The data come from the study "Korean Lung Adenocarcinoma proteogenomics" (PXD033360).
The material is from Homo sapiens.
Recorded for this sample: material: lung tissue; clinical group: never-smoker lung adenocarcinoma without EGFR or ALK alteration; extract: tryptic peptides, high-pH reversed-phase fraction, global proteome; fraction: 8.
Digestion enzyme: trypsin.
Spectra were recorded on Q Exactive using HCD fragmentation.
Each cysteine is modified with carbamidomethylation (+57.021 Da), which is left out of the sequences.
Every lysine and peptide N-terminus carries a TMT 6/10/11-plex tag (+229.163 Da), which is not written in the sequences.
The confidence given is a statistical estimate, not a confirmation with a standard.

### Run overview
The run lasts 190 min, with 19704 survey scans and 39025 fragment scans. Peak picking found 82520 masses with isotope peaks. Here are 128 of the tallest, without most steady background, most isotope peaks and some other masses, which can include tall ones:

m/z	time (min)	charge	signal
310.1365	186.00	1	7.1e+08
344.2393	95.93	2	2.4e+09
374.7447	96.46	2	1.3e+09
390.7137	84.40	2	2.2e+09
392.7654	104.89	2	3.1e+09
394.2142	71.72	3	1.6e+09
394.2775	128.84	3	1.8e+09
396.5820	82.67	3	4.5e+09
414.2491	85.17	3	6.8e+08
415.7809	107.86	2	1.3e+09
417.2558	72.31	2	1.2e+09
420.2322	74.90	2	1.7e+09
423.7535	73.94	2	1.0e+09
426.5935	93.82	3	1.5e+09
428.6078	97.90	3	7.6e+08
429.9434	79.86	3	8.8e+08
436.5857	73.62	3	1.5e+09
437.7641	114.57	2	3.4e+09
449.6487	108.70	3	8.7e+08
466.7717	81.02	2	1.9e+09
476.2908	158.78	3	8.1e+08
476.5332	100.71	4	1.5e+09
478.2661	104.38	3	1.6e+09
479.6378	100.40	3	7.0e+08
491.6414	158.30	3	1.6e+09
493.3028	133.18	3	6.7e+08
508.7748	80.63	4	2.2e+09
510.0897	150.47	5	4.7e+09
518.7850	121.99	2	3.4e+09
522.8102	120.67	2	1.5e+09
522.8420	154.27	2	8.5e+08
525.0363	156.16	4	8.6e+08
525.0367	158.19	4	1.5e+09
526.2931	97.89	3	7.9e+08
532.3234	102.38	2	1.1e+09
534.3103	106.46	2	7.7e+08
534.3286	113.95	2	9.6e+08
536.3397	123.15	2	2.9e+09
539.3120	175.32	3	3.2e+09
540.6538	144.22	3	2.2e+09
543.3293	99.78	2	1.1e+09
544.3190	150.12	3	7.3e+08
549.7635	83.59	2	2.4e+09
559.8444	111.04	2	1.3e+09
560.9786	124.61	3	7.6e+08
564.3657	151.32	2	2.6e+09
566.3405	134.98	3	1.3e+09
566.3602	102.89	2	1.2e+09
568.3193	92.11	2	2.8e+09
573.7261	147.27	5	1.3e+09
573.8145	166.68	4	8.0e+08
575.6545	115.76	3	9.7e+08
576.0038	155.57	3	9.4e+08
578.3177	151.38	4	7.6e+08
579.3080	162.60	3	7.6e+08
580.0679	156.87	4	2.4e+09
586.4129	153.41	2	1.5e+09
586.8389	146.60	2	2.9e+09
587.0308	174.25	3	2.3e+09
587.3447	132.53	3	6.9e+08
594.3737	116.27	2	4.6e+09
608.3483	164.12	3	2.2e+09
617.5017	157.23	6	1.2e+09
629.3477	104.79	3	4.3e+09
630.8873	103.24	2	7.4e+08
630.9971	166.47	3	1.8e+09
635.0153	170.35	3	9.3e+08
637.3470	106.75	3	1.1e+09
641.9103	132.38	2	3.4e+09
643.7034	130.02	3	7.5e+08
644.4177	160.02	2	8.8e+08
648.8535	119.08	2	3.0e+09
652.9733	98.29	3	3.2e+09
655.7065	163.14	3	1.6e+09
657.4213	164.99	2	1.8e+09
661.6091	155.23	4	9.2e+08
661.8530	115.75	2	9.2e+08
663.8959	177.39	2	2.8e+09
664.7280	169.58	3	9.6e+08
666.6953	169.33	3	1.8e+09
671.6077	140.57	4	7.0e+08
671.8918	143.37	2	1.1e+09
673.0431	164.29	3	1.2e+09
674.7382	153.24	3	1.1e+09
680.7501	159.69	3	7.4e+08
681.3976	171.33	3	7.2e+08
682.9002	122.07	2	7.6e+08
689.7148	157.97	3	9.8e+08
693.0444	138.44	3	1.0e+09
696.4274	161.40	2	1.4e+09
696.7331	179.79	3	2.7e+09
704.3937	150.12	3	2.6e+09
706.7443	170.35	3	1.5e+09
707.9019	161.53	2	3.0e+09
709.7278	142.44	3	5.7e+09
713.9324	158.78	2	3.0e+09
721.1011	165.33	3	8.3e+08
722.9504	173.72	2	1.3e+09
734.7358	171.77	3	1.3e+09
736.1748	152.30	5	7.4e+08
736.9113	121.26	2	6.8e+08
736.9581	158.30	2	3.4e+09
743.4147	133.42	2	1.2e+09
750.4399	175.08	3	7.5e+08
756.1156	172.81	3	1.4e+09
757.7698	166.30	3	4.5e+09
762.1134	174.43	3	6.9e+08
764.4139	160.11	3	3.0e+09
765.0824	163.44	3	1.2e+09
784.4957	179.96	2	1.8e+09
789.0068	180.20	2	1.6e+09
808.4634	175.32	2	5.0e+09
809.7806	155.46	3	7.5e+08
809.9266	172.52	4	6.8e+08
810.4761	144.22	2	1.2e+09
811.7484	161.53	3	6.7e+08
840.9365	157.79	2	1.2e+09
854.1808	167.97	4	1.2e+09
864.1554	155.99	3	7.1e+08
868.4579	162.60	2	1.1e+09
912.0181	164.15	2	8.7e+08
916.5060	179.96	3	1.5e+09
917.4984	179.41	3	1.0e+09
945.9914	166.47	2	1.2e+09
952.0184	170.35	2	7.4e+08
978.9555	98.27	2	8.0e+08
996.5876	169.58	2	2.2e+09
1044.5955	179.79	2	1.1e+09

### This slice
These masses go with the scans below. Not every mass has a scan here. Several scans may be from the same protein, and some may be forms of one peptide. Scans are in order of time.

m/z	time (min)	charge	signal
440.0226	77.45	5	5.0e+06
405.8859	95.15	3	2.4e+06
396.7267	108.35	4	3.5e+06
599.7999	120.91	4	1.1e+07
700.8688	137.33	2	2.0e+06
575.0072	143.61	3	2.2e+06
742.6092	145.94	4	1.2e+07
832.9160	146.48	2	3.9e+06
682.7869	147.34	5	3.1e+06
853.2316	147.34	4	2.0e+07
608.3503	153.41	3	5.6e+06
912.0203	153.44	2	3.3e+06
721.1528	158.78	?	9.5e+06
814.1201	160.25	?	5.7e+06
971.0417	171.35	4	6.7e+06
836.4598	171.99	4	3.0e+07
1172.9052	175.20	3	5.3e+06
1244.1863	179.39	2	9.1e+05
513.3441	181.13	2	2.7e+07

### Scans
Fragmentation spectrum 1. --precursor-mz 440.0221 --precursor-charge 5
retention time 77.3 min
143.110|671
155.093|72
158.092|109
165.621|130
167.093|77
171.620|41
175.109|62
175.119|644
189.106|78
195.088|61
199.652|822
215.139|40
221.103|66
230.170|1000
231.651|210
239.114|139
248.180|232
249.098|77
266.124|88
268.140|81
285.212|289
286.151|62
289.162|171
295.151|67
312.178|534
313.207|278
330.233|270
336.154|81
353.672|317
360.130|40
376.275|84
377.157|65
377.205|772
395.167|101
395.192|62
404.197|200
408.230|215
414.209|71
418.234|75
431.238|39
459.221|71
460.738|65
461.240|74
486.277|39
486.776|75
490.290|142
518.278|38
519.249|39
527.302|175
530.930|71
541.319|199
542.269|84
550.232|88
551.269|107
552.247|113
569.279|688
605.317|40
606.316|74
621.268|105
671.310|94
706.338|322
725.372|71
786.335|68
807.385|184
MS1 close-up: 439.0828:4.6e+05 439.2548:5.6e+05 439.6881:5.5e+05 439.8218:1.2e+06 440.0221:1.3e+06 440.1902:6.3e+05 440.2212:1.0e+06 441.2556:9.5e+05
Annotation: 175.12 -> y1 +R, 312.18 -> y2 +H, 569.28 -> y4 +QE, 706.34 -> y5 +H, 353.67 -> y5++, 807.39 -> y6 +T, 404.20 -> y6++, 460.74 -> y7++ +L, 530.93 -> y12+++, 377.21 -> b1 +M[+15.9949], 490.29 -> b2 +I, 605.32 -> b3 +D, 158.09 -> y1-NH3, 295.15 -> y2-NH3, 551.27 -> y4-H2O, 552.25 -> y4-NH3, 395.19 -> y6-H2O++, 541.32 -> b3-CH4SO, 377.16 -> internal-HQE-H2O, 395.17 -> internal-HQE, 414.21 -> internal-ERQ, 542.27 -> internal-ERQQ, 230.17 -> tag ion, 461.24 -> y7++ 13C, 606.32 -> b3 13C
Best hit: M[+15.9949]IDERQQELTHQEHR at M+1 [98%]

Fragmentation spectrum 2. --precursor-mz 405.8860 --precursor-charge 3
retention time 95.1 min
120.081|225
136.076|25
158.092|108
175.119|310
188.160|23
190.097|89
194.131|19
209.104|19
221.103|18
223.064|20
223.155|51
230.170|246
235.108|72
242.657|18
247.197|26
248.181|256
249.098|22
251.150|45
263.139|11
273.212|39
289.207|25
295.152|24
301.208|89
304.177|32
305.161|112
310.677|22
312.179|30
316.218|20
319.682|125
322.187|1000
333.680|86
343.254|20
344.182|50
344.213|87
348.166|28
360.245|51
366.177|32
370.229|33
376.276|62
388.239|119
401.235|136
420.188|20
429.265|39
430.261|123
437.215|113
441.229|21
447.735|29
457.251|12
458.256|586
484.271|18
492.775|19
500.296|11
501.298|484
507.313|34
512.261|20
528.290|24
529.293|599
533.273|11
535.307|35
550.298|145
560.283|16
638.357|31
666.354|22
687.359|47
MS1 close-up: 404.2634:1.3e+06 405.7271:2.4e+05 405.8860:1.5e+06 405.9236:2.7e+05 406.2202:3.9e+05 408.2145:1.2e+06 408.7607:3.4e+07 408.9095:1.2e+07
Annotation: 175.12 -> y1 +R, 322.19 -> y2 +F, 437.22 -> y3 +D, 550.30 -> y4 +L, 687.36 -> y5 +H, 344.18 -> y5++, 344.21 -> b1 +N, 401.24 -> b2 +G, 458.26 -> b3 +G, 529.29 -> b4 +A, 666.35 -> b5 +H, 333.68 -> b5++, 447.74 -> b7++ +LD, 158.09 -> y1-NH3, 304.18 -> y2-H2O, 305.16 -> y2-NH3, 420.19 -> y3-NH3, 533.27 -> y4-NH3, 441.23 -> b3-NH3, 512.26 -> b4-NH3, 316.22 -> a1, 430.26 -> a3, 501.30 -> a4, 638.36 -> a5, 209.10 -> internal-AH, 223.16 -> internal-HL-CO, 251.15 -> internal-HL, 366.18 -> internal-HLD, 120.08 -> imm. F, 230.17 -> tag ion
Best hit: NGGAHLDFR [99%]

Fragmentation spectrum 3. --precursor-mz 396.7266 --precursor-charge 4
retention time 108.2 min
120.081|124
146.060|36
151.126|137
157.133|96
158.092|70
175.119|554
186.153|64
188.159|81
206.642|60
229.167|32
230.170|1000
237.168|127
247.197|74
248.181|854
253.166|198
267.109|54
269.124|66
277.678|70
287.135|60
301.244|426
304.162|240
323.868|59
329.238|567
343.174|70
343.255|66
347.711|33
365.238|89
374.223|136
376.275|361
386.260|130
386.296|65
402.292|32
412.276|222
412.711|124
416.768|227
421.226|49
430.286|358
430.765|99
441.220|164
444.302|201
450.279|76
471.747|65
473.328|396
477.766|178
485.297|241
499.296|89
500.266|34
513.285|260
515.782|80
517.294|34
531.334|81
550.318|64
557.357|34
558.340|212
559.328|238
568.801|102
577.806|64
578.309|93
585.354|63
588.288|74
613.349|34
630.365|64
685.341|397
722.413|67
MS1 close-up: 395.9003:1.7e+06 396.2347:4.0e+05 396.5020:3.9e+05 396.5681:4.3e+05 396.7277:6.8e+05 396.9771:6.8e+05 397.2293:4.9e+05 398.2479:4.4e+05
Annotation: 175.12 -> y1 +R, 304.16 -> y2 +E, 441.22 -> y3 +H, 588.29 -> y4 +F, 685.34 -> y5 +P, 343.17 -> y5++, 421.23 -> y6++ +R, 477.77 -> y7++ +L, 513.29 -> y8++ +A, 577.81 -> y9++ +E, 329.24 -> b1 +V, 430.29 -> b2 +T, 559.33 -> b3 +E, 630.37 -> b4 +A, 450.28 -> b6++ +LR, 158.09 -> y1-NH3, 287.14 -> y2-NH3, 412.71 -> y6-NH3++, 568.80 -> y9-H2O++, 412.28 -> b2-H2O, 301.24 -> a1, 402.29 -> a2, 531.33 -> a3, 267.11 -> internal-HE, 120.08 -> imm. F, 230.17 -> tag ion
Best hit: VTEALRPFHER [99%]

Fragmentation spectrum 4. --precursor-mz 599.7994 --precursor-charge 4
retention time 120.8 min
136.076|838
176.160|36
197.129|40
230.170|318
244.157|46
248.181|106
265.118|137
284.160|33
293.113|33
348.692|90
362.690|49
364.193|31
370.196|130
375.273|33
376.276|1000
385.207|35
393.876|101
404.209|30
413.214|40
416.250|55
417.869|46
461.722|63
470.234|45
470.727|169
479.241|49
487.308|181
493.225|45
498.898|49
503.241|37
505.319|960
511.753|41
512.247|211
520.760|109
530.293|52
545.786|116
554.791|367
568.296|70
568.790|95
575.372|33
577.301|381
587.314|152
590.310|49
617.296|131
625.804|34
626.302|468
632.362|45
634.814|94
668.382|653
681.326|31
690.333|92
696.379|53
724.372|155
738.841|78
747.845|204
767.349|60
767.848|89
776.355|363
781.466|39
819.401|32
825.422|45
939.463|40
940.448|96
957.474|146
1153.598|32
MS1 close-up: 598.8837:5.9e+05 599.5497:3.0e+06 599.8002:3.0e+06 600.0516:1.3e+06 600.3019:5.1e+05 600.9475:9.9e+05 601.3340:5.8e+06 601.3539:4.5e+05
Annotation: 376.28 -> y1 +K, 505.32 -> y2 +E, 668.38 -> y3 +Y, 781.47 -> y4 +L, 416.25 -> b1 +W, 530.29 -> b2 +N, 587.31 -> b3 +G, 724.37 -> b4 +H, 362.69 -> b4++, 825.42 -> b5 +T, 413.21 -> b5++, 940.45 -> b6 +D, 470.73 -> b6++, 487.31 -> y2-H2O, 244.16 -> y2-H2O++, 404.21 -> b5-H2O++, 461.72 -> b6-H2O++, 696.38 -> a4, 265.12 -> internal-YE-CO, 293.11 -> internal-YE, 136.08 -> imm. Y, 230.17 -> tag ion
Best hit: WNGHTDM[+15.9949]IDQDGLYEK [90%]

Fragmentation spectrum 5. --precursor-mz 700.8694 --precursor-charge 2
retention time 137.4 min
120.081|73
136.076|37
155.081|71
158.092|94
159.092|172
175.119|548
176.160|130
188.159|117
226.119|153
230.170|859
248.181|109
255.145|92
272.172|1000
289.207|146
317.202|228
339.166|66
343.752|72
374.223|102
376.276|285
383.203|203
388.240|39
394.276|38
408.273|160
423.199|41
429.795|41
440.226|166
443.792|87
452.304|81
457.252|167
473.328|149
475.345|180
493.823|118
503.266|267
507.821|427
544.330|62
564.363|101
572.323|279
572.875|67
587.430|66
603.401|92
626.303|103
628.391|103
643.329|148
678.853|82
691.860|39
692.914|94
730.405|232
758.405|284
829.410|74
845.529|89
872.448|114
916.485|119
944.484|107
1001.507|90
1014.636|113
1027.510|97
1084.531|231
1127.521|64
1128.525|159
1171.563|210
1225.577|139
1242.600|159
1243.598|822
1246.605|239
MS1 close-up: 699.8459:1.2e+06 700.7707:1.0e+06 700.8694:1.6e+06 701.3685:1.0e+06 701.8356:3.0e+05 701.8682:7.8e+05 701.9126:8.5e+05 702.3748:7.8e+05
Annotation: 175.12 -> y1 +R, 457.25 -> y4 +GPQ, 643.33 -> y5 +W, 829.41 -> y6 +W, 1027.51 -> y8 +PT, 1084.53 -> y9 +G, 317.20 -> b1 +S, 374.22 -> b2 +G, 572.32 -> b4 +PT, 758.41 -> b5 +W, 944.48 -> b6 +W, 1001.51 -> b7 +G, 158.09 -> y1-NH3, 383.20 -> y3-NH3, 440.23 -> y4-NH3, 626.30 -> y5-NH3, 289.21 -> a1, 544.33 -> a4, 730.41 -> a5, 916.49 -> a6, 691.86 -> prec-H2O++, 159.09 -> imm. W, 230.17 -> tag ion
Best hit: SGPTWWGPQR [95%]

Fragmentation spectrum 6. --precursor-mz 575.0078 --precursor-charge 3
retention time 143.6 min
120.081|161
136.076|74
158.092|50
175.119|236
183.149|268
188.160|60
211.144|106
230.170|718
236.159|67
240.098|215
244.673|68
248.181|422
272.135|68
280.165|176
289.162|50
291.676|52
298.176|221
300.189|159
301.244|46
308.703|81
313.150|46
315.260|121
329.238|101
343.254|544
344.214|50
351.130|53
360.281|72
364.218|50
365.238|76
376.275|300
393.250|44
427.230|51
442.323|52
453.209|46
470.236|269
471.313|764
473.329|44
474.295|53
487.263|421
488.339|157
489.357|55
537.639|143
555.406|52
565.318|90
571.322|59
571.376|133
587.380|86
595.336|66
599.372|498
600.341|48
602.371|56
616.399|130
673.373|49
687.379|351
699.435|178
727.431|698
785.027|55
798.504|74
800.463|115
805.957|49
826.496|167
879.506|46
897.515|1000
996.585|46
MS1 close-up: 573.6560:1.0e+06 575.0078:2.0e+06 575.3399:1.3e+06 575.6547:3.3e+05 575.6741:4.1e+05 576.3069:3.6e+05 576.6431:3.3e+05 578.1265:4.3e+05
Annotation: 175.12 -> y1 +R, 289.16 -> y2 +N, 487.26 -> y4 +PT, 600.34 -> y5 +I, 687.38 -> y6 +S, 800.46 -> y7 +L, 897.52 -> y8 +P, 996.59 -> y9 +V, 343.25 -> b1 +L, 471.31 -> b2 +Q, 599.37 -> b3 +Q, 727.43 -> b4 +Q, 826.50 -> b5 +V, 158.09 -> y1-NH3, 272.14 -> y2-NH3, 470.24 -> y4-NH3, 879.51 -> y8-H2O, 315.26 -> a1, 571.38 -> a3, 699.44 -> a4, 798.50 -> a5, 183.15 -> internal-PL-CO, 211.14 -> internal-PL, 280.17 -> internal-PLS-H2O, 298.18 -> internal-PLS, 313.15 -> internal-PTN, 230.17 -> tag ion
Best hit: LQQQVPLSIPTNR [99%]

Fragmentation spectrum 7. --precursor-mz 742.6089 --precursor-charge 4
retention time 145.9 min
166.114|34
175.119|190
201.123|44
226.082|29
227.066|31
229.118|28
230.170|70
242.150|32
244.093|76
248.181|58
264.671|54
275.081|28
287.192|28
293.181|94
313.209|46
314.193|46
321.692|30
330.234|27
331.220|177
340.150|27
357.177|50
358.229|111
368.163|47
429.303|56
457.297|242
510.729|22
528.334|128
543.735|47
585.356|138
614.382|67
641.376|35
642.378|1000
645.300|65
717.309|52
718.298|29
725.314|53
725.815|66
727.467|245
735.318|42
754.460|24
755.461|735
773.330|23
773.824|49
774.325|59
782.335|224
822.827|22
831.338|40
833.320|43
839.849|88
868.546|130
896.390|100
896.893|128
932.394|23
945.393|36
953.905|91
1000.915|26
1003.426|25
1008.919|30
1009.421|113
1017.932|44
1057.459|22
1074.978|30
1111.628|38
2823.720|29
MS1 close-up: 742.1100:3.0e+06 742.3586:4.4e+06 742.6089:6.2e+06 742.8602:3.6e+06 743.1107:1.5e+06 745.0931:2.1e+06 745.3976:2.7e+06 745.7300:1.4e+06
Annotation: 175.12 -> y1 +R, 331.22 -> y2 +R, 166.11 -> y2++, 735.32 -> y5 +CED, 368.16 -> y5++, 510.73 -> y8++ +AVD, 287.19 -> b1 +G, 358.23 -> b2 +A, 457.30 -> b3 +V, 528.33 -> b4 +A, 585.36 -> b5 +G, 642.38 -> b6 +G, 755.46 -> b7 +L, 868.55 -> b8 +I, 1111.63 -> b10 +QD, 313.21 -> y2-H2O, 314.19 -> y2-NH3, 717.31 -> y5-H2O, 718.30 -> y5-NH3, 833.32 -> y6-NH3, 932.39 -> y7-NH3, 1003.43 -> y8-NH3, 330.23 -> a2, 429.30 -> a3, 614.38 -> a6, 727.47 -> a7, 201.12 -> internal-DL-CO, 229.12 -> internal-DL, 242.15 -> internal-IQ, 244.09 -> internal-QD, 275.08 -> internal-NC, 357.18 -> internal-IQD, 230.17 -> tag ion
Best hit: GAVAGGLIQDLDNCSVM[+15.9949]AVDCEDRR at M+1 [90%]

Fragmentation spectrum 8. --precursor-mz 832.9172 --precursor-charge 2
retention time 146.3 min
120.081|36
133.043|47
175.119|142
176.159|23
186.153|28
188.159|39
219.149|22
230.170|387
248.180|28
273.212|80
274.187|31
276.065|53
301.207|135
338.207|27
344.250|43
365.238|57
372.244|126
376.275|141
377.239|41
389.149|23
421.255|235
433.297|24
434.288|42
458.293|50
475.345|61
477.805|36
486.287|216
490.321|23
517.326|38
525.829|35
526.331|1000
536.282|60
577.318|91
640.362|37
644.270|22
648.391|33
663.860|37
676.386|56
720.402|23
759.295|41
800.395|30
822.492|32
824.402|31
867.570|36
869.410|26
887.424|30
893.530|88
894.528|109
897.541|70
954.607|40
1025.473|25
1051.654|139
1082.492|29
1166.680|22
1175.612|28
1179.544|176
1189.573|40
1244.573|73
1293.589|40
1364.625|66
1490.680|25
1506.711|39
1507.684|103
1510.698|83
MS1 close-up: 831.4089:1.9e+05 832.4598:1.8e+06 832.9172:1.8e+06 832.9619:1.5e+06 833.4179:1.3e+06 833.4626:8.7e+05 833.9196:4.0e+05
Annotation: 175.12 -> y1 +R, 274.19 -> y2 +V, 421.26 -> y3 +F, 536.28 -> y4 +D, 1025.47 -> y8, 1082.49 -> y9 +G, 1179.54 -> y10 +P, 1293.59 -> y11 +N, 1364.63 -> y12 +A, 301.21 -> b1 +A, 372.24 -> b2 +A, 486.29 -> b3 +N, 640.36 -> b5 +PG, 800.40 -> b6 +C, 887.42 -> b7 +S, 1244.57 -> b10 +LED, 869.41 -> b7-H2O, 273.21 -> a1, 344.25 -> a2, 458.29 -> a3, 824.40 -> prec-NH3++, 644.27 -> internal-PGCSLE, 120.08 -> imm. F, 133.04 -> imm. C(cam), 230.17 -> tag ion
Best hit: AANPGCSLEDFVR [99%]

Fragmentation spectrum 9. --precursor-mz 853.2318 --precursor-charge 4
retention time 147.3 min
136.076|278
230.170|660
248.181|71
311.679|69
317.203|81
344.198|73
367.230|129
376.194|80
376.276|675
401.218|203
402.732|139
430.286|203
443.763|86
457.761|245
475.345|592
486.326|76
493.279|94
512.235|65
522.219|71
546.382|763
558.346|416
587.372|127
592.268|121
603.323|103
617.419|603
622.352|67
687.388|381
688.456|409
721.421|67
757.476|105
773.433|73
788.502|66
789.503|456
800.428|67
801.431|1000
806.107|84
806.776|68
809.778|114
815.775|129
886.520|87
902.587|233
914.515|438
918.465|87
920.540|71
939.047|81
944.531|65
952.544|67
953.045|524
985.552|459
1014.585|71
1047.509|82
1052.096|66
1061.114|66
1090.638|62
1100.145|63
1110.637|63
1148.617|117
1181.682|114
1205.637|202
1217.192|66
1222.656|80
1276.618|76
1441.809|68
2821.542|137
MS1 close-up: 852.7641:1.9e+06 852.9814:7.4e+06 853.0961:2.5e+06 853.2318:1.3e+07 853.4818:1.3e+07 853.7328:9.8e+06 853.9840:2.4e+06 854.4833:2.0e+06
Annotation: 376.28 -> y1 +K, 475.35 -> y2 +V, 546.38 -> y3 +A, 617.42 -> y4 +A, 688.46 -> y5 +A, 789.50 -> y6 +T, 902.59 -> y7 +I, 317.20 -> b1 +S, 430.29 -> b2 +L, 558.35 -> b3 +Q, 687.39 -> b4 +E, 801.43 -> b5 +N, 914.52 -> b6 +I, 985.55 -> b7 +A, 1148.62 -> b8 +Y, 1205.64 -> b9 +G, 953.05 -> b13++, 1052.10 -> b15++ +PT, 1441.81 -> y12-CH4SO, 944.53 -> b13-NH3++, 773.43 -> a5, 886.52 -> a6, 486.33 -> internal-QK, 587.37 -> internal-TQK, 136.08 -> imm. Y, 230.17 -> tag ion
Best hit: SLQENIAYGLTQKPTM[+15.9949]EEITAAAVK [90%]

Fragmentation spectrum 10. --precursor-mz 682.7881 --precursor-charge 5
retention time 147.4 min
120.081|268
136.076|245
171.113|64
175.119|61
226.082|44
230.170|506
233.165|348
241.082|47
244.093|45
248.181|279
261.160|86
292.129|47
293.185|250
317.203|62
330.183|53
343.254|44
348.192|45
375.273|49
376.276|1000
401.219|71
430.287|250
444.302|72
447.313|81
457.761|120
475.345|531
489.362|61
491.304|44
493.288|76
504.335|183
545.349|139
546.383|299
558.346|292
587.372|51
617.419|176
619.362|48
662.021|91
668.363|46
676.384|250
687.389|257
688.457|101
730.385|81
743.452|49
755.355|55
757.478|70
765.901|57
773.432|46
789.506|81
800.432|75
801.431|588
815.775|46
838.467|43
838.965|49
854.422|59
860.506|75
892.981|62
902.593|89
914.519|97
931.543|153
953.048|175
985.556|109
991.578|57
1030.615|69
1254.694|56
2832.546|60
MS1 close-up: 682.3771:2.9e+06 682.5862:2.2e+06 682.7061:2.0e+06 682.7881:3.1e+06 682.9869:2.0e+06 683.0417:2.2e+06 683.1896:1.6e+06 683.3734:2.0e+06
The same neutral mass as scan 9, at another charge and at about the same time. Shared peaks include scan 9's b13++, y1, y2, y3, y4, y5, y6 and y7.
Annotation: 376.28 -> y1 +K, 475.35 -> y2 +V, 546.38 -> y3 +A, 617.42 -> y4 +A, 688.46 -> y5 +A, 789.51 -> y6 +T, 902.59 -> y7 +I, 317.20 -> b1 +S, 430.29 -> b2 +L, 558.35 -> b3 +Q, 687.39 -> b4 +E, 801.43 -> b5 +N, 914.52 -> b6 +I, 985.56 -> b7 +A, 953.05 -> b13++, 773.43 -> a5, 171.11 -> internal-GL, 226.08 -> internal-EN-H2O, 244.09 -> internal-EN, 292.13 -> internal-AYG, 348.19 -> internal-IAY, 587.37 -> internal-TQK, 136.08 -> imm. Y, 230.17 -> tag ion
Best hit: SLQENIAYGLTQKPTM[+15.9949]EEITAAAVK [90%]

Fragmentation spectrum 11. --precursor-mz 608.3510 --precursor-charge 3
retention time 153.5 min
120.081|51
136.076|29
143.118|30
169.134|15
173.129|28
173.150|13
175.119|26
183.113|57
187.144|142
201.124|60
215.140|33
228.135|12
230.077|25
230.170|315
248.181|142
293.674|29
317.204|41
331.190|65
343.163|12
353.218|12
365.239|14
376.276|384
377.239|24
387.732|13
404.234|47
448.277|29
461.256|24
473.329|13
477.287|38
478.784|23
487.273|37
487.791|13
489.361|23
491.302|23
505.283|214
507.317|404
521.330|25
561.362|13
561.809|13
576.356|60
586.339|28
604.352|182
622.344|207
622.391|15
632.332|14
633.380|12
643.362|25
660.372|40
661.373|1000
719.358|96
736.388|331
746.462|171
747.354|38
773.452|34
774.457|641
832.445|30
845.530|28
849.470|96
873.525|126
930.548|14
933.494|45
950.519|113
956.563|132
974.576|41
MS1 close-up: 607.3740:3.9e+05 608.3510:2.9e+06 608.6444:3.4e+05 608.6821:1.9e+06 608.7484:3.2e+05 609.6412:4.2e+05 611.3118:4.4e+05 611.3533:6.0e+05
Annotation: 376.28 -> y1 +K, 507.32 -> y2 +M, 622.34 -> y3 +D, 736.39 -> y4 +N, 849.47 -> y5 +L, 950.52 -> y6 +T, 317.20 -> b1 +S, 404.23 -> b2 +S, 505.28 -> b3 +T, 604.35 -> b4 +V, 661.37 -> b5 +G, 774.46 -> b6 +L, 873.53 -> b7 +V, 974.58 -> b8 +T, 719.36 -> y4-NH3, 832.45 -> y5-NH3, 933.49 -> y6-NH3, 487.27 -> b3-H2O, 586.34 -> b4-H2O, 643.36 -> b5-H2O, 956.56 -> b8-H2O, 477.29 -> a3, 576.36 -> a4, 633.38 -> a5, 746.46 -> a6, 845.53 -> a7, 173.13 -> internal-TV-CO, 183.11 -> internal-TV-H2O, 187.14 -> internal-TL-CO, 201.12 -> internal-TV, 215.14 -> internal-TL, 228.14 -> internal-LN, 230.08 -> internal-ND, 343.16 -> internal-LND, 230.17 -> tag ion
Best hit: SSTVGLVTLNDMK [99%]

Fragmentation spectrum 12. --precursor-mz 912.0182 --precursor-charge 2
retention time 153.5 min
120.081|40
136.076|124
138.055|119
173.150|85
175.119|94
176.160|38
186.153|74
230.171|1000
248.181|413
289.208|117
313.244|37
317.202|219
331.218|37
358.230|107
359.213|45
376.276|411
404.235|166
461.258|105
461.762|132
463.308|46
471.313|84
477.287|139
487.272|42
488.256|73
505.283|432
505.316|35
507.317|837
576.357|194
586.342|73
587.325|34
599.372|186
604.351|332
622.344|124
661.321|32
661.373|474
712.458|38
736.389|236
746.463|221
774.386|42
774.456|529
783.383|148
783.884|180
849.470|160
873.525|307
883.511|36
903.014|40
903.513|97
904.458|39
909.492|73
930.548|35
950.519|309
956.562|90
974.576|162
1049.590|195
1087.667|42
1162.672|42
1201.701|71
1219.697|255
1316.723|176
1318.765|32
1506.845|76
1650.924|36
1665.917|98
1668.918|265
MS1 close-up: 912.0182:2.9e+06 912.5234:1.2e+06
The same neutral mass as scan 11, in a different charge state and at about the same time. The peaks in common include that scan's b7, b8, y1, y2, y3, y4, y5 and y6.
Annotation: 376.28 -> y1 +K, 507.32 -> y2 +M, 622.34 -> y3 +D, 736.39 -> y4 +N, 849.47 -> y5 +L, 950.52 -> y6 +T, 1049.59 -> y7 +V, 1162.67 -> y8 +L, 1219.70 -> y9 +G, 1318.77 -> y10 +V, 1506.85 -> y12 +ST, 317.20 -> b1 +S, 404.24 -> b2 +S, 505.28 -> b3 +T, 604.35 -> b4 +V, 661.37 -> b5 +G, 774.46 -> b6 +L, 873.53 -> b7 +V, 974.58 -> b8 +T, 1087.67 -> b9 +L, 1201.70 -> b10 +N, 1316.72 -> b11 +D, 487.27 -> b3-H2O, 586.34 -> b4-H2O, 956.56 -> b8-H2O, 289.21 -> a1, 477.29 -> a3, 576.36 -> a4, 746.46 -> a6, 903.01 -> prec-H2O++, 903.51 -> prec-NH3++, 230.17 -> tag ion
Best hit: SSTVGLVTLNDMK [99%]

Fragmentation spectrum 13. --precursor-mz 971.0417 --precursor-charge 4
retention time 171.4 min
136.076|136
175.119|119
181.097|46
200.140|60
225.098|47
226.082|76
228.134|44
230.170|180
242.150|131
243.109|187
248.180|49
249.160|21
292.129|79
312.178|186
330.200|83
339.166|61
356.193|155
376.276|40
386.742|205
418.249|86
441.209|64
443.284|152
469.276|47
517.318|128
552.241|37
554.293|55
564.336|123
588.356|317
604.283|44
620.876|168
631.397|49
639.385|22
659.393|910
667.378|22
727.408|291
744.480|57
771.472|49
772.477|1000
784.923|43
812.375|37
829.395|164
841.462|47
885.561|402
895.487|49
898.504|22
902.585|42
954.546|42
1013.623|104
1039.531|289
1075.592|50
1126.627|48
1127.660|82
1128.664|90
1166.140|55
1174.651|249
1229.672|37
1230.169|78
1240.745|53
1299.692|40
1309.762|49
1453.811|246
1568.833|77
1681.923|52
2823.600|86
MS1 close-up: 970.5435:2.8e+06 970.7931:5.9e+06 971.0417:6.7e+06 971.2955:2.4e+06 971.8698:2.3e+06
Annotation: 175.12 -> y1 +R, 312.18 -> y2 +H, 604.28 -> y4 +YE, 829.40 -> y6 +PQ, 1039.53 -> y8 +PL, 1453.81 -> y10 +GK, 727.41 -> y10++, 1568.83 -> y11 +D, 784.92 -> y11++, 1681.92 -> y12 +L, 841.46 -> y12++, 954.55 -> y14++ +LL, 1075.59 -> y17++ +GGQ, 1174.65 -> y19++ +PT, 418.25 -> b2 +ST, 517.32 -> b3 +V, 588.36 -> b4 +A, 659.39 -> b5 +A, 772.48 -> b6 +L, 885.56 -> b7 +L, 1013.62 -> b8 +Q, 1127.66 -> b9 +N, 1240.75 -> b10 +L, 812.38 -> y6-NH3, 1166.14 -> y19-NH3++, 1229.67 -> y20-H2O++, 1230.17 -> y20-NH3++, 2823.60 -> b23-NH3, 631.40 -> a5, 744.48 -> a6, 200.14 -> internal-NL-CO, 228.13 -> internal-NL, 242.15 -> internal-LQ, 243.11 -> internal-QN, 292.13 -> internal-YQ, 356.19 -> internal-LQN, 441.21 -> internal-PTGGQ, 469.28 -> internal-LLQN, 554.29 -> internal-PTGGQL, 136.08 -> imm. Y, 230.17 -> tag ion, 1128.66 -> b9 13C
Best hit: STVAALLQNLYQPTGGQLLLDGKPLPQYEHR at M+2 [70%] or STVAALLQNLYQ[+0.9840]PTGGQLLLDGKPLPQYEHR at M+1 [25%]
The 1 Da shift has two readings: isotope or deamidation.

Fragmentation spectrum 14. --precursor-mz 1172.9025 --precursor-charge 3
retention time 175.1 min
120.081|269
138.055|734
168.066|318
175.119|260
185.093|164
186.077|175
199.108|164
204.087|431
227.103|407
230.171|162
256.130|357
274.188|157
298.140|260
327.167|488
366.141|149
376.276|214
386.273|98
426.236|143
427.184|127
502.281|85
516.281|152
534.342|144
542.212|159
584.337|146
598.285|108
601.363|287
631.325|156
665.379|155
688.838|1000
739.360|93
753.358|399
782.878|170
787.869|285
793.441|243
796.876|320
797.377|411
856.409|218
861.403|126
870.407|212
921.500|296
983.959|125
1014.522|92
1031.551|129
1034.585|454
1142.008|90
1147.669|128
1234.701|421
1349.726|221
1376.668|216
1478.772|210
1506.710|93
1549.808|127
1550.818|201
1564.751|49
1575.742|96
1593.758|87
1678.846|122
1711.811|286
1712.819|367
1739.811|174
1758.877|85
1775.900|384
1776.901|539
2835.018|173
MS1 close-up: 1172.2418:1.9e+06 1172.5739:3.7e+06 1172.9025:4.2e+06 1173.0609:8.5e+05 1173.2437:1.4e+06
Annotation: 175.12 -> y1 +R, 274.19 -> y2 +V, 534.34 -> y4 +FI, 665.38 -> y5 +M, 793.44 -> y6 +Q, 921.50 -> y7 +Q, 1034.59 -> y8 +L, 1147.67 -> y9 +L, 1234.70 -> y10 +S, 1349.73 -> y11 +D, 1478.77 -> y12 +E, 1549.81 -> y13 +A, 1678.85 -> y14 +E, 1775.90 -> y15 +P, 386.27 -> b1 +R, 601.36 -> b3 +TN, 1031.55 -> b7, 516.28 -> b7++, 631.33 -> b9++ +TE, 1376.67 -> b10 +D, 688.84 -> b10++, 753.36 -> b11++ +E, 796.88 -> b12++ +S, 1739.81 -> b13 +F, 870.41 -> b13++, 1758.88 -> y15-NH3, 584.34 -> b3-NH3, 1014.52 -> b7-NH3, 787.87 -> b12-H2O++, 861.40 -> b13-H2O++, 1711.81 -> a13, 199.11 -> internal-PE-CO, 227.10 -> internal-PE, 298.14 -> internal-PEA, 427.18 -> internal-PEAE, 542.21 -> internal-PEAED, 120.08 -> imm. F, 230.17 -> tag ion, 797.38 -> b12++ 13C, 1550.82 -> y13 13C, 1712.82 -> a13 13C, 1776.90 -> y15 13C
Best hit: RTNPFGETEDESFPEAEDSLLQQMFIVR at M+2 [99%]

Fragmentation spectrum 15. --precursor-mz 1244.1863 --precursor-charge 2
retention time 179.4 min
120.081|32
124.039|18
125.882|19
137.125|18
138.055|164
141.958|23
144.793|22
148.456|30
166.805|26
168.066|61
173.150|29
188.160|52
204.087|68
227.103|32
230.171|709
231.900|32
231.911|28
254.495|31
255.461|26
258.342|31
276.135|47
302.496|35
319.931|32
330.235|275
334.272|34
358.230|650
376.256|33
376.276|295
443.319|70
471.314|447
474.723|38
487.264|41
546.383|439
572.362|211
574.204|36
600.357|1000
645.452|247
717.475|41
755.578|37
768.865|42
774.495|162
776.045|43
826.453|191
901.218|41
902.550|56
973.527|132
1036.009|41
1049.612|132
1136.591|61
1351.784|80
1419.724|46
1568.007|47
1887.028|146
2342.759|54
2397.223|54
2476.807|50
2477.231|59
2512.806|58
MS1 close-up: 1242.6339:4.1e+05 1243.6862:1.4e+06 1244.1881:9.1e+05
Annotation: 376.28 -> y1 +K, 546.38 -> y3 +GL, 645.45 -> y4 +V, 774.50 -> y5 +E, 902.55 -> y6 +Q, 1049.61 -> y7 +F, 1887.03 -> y14, 358.23 -> b1 +Q, 471.31 -> b2 +L, 600.36 -> b3 +E, 826.45 -> b5 +PE, 973.53 -> b6 +F, 1136.59 -> b7 +Y, 330.24 -> a1, 443.32 -> a2, 572.36 -> a3, 227.10 -> internal-EP, 276.14 -> internal-FQ, 120.08 -> imm. F, 230.17 -> tag ion
Best hit: QLEPEFYTSLFQEVGLK at M+1 [99%]

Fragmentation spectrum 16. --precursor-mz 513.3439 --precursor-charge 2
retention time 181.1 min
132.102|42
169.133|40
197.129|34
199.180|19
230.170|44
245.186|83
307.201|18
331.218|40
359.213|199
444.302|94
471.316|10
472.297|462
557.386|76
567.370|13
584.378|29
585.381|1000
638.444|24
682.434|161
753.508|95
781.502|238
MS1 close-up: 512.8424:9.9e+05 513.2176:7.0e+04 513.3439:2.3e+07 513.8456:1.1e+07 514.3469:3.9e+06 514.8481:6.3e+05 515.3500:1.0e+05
Annotation: 132.10 -> y1 +I, 245.19 -> y2 +L, 359.21 -> b1 +E, 472.30 -> b2 +L, 585.38 -> b3 +L, 682.43 -> b4 +P, 781.50 -> b5 +V, 567.37 -> b3-H2O, 331.22 -> a1, 444.30 -> a2, 557.39 -> a3, 753.51 -> a5, 169.13 -> internal-PV-CO, 197.13 -> internal-PV, 230.17 -> tag ion
Best hit: ELLPVLI [99%]

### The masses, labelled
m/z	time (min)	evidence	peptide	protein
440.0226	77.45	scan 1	M[+15.9949]IDERQQELTHQEHR at M+1	VCL
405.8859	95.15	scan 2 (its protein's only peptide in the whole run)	NGGAHLDFR	SHANK3 (or a close relative) (rests on one peptide)
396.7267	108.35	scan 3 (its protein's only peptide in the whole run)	VTEALRPFHER	DOCK1 (rests on one peptide)
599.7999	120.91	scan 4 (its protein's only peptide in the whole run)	WNGHTDM[+15.9949]IDQDGLYEK	PCYOX1 (rests on one peptide)
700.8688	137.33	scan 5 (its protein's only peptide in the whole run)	SGPTWWGPQR	NAXE (rests on one peptide)
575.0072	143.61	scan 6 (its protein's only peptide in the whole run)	LQQQVPLSIPTNR	MAP4K2 (rests on one peptide)
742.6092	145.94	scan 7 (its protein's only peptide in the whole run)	GAVAGGLIQDLDNCSVM[+15.9949]AVDCEDRR at M+1	APPL2 (rests on one peptide)
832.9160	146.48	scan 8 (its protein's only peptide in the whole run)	AANPGCSLEDFVR	RAB3GAP1 (rests on one peptide)
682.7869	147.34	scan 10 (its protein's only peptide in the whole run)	SLQENIAYGLTQKPTM[+15.9949]EEITAAAVK	TAP1 (rests on one peptide)
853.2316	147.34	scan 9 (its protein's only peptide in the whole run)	SLQENIAYGLTQKPTM[+15.9949]EEITAAAVK	TAP1 (rests on one peptide)
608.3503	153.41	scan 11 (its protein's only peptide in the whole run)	SSTVGLVTLNDMK	FAM50A (or a close relative) (rests on one peptide)
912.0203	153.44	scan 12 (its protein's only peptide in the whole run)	SSTVGLVTLNDMK	FAM50A (or a close relative) (rests on one peptide)
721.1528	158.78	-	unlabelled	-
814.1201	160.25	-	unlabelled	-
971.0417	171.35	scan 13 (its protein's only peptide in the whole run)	STVAALLQNLYQPTGGQLLLDGKPLPQYEHR at M+2 (uncertain)	TAP1 (rests on one peptide)
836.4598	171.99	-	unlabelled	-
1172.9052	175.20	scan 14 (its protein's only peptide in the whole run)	RTNPFGETEDESFPEAEDSLLQQMFIVR at M+2	APPL2 (rests on one peptide)
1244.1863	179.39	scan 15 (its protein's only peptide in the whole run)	QLEPEFYTSLFQEVGLK at M+1	RALGAPB (rests on one peptide)
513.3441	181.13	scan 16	ELLPVLI	VCL

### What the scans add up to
- Scans 1 and 16: 2 peptides of Vinculin (VCL, P18206). These scans cover residues 174-188 and 200-206 of its 1134 residues.
- Scans 7 and 14: 2 peptides of DCC-interacting protein 13-beta (APPL2, Q8NEU8). These scans cover residues 315-339 and 470-497 of its 664 residues.
- Scans 9, 10 and 13: 2 peptides of Antigen peptide transporter 1 (TAP1, Q03518). These scans cover residues 545-575 and 594-618 of its 748 residues.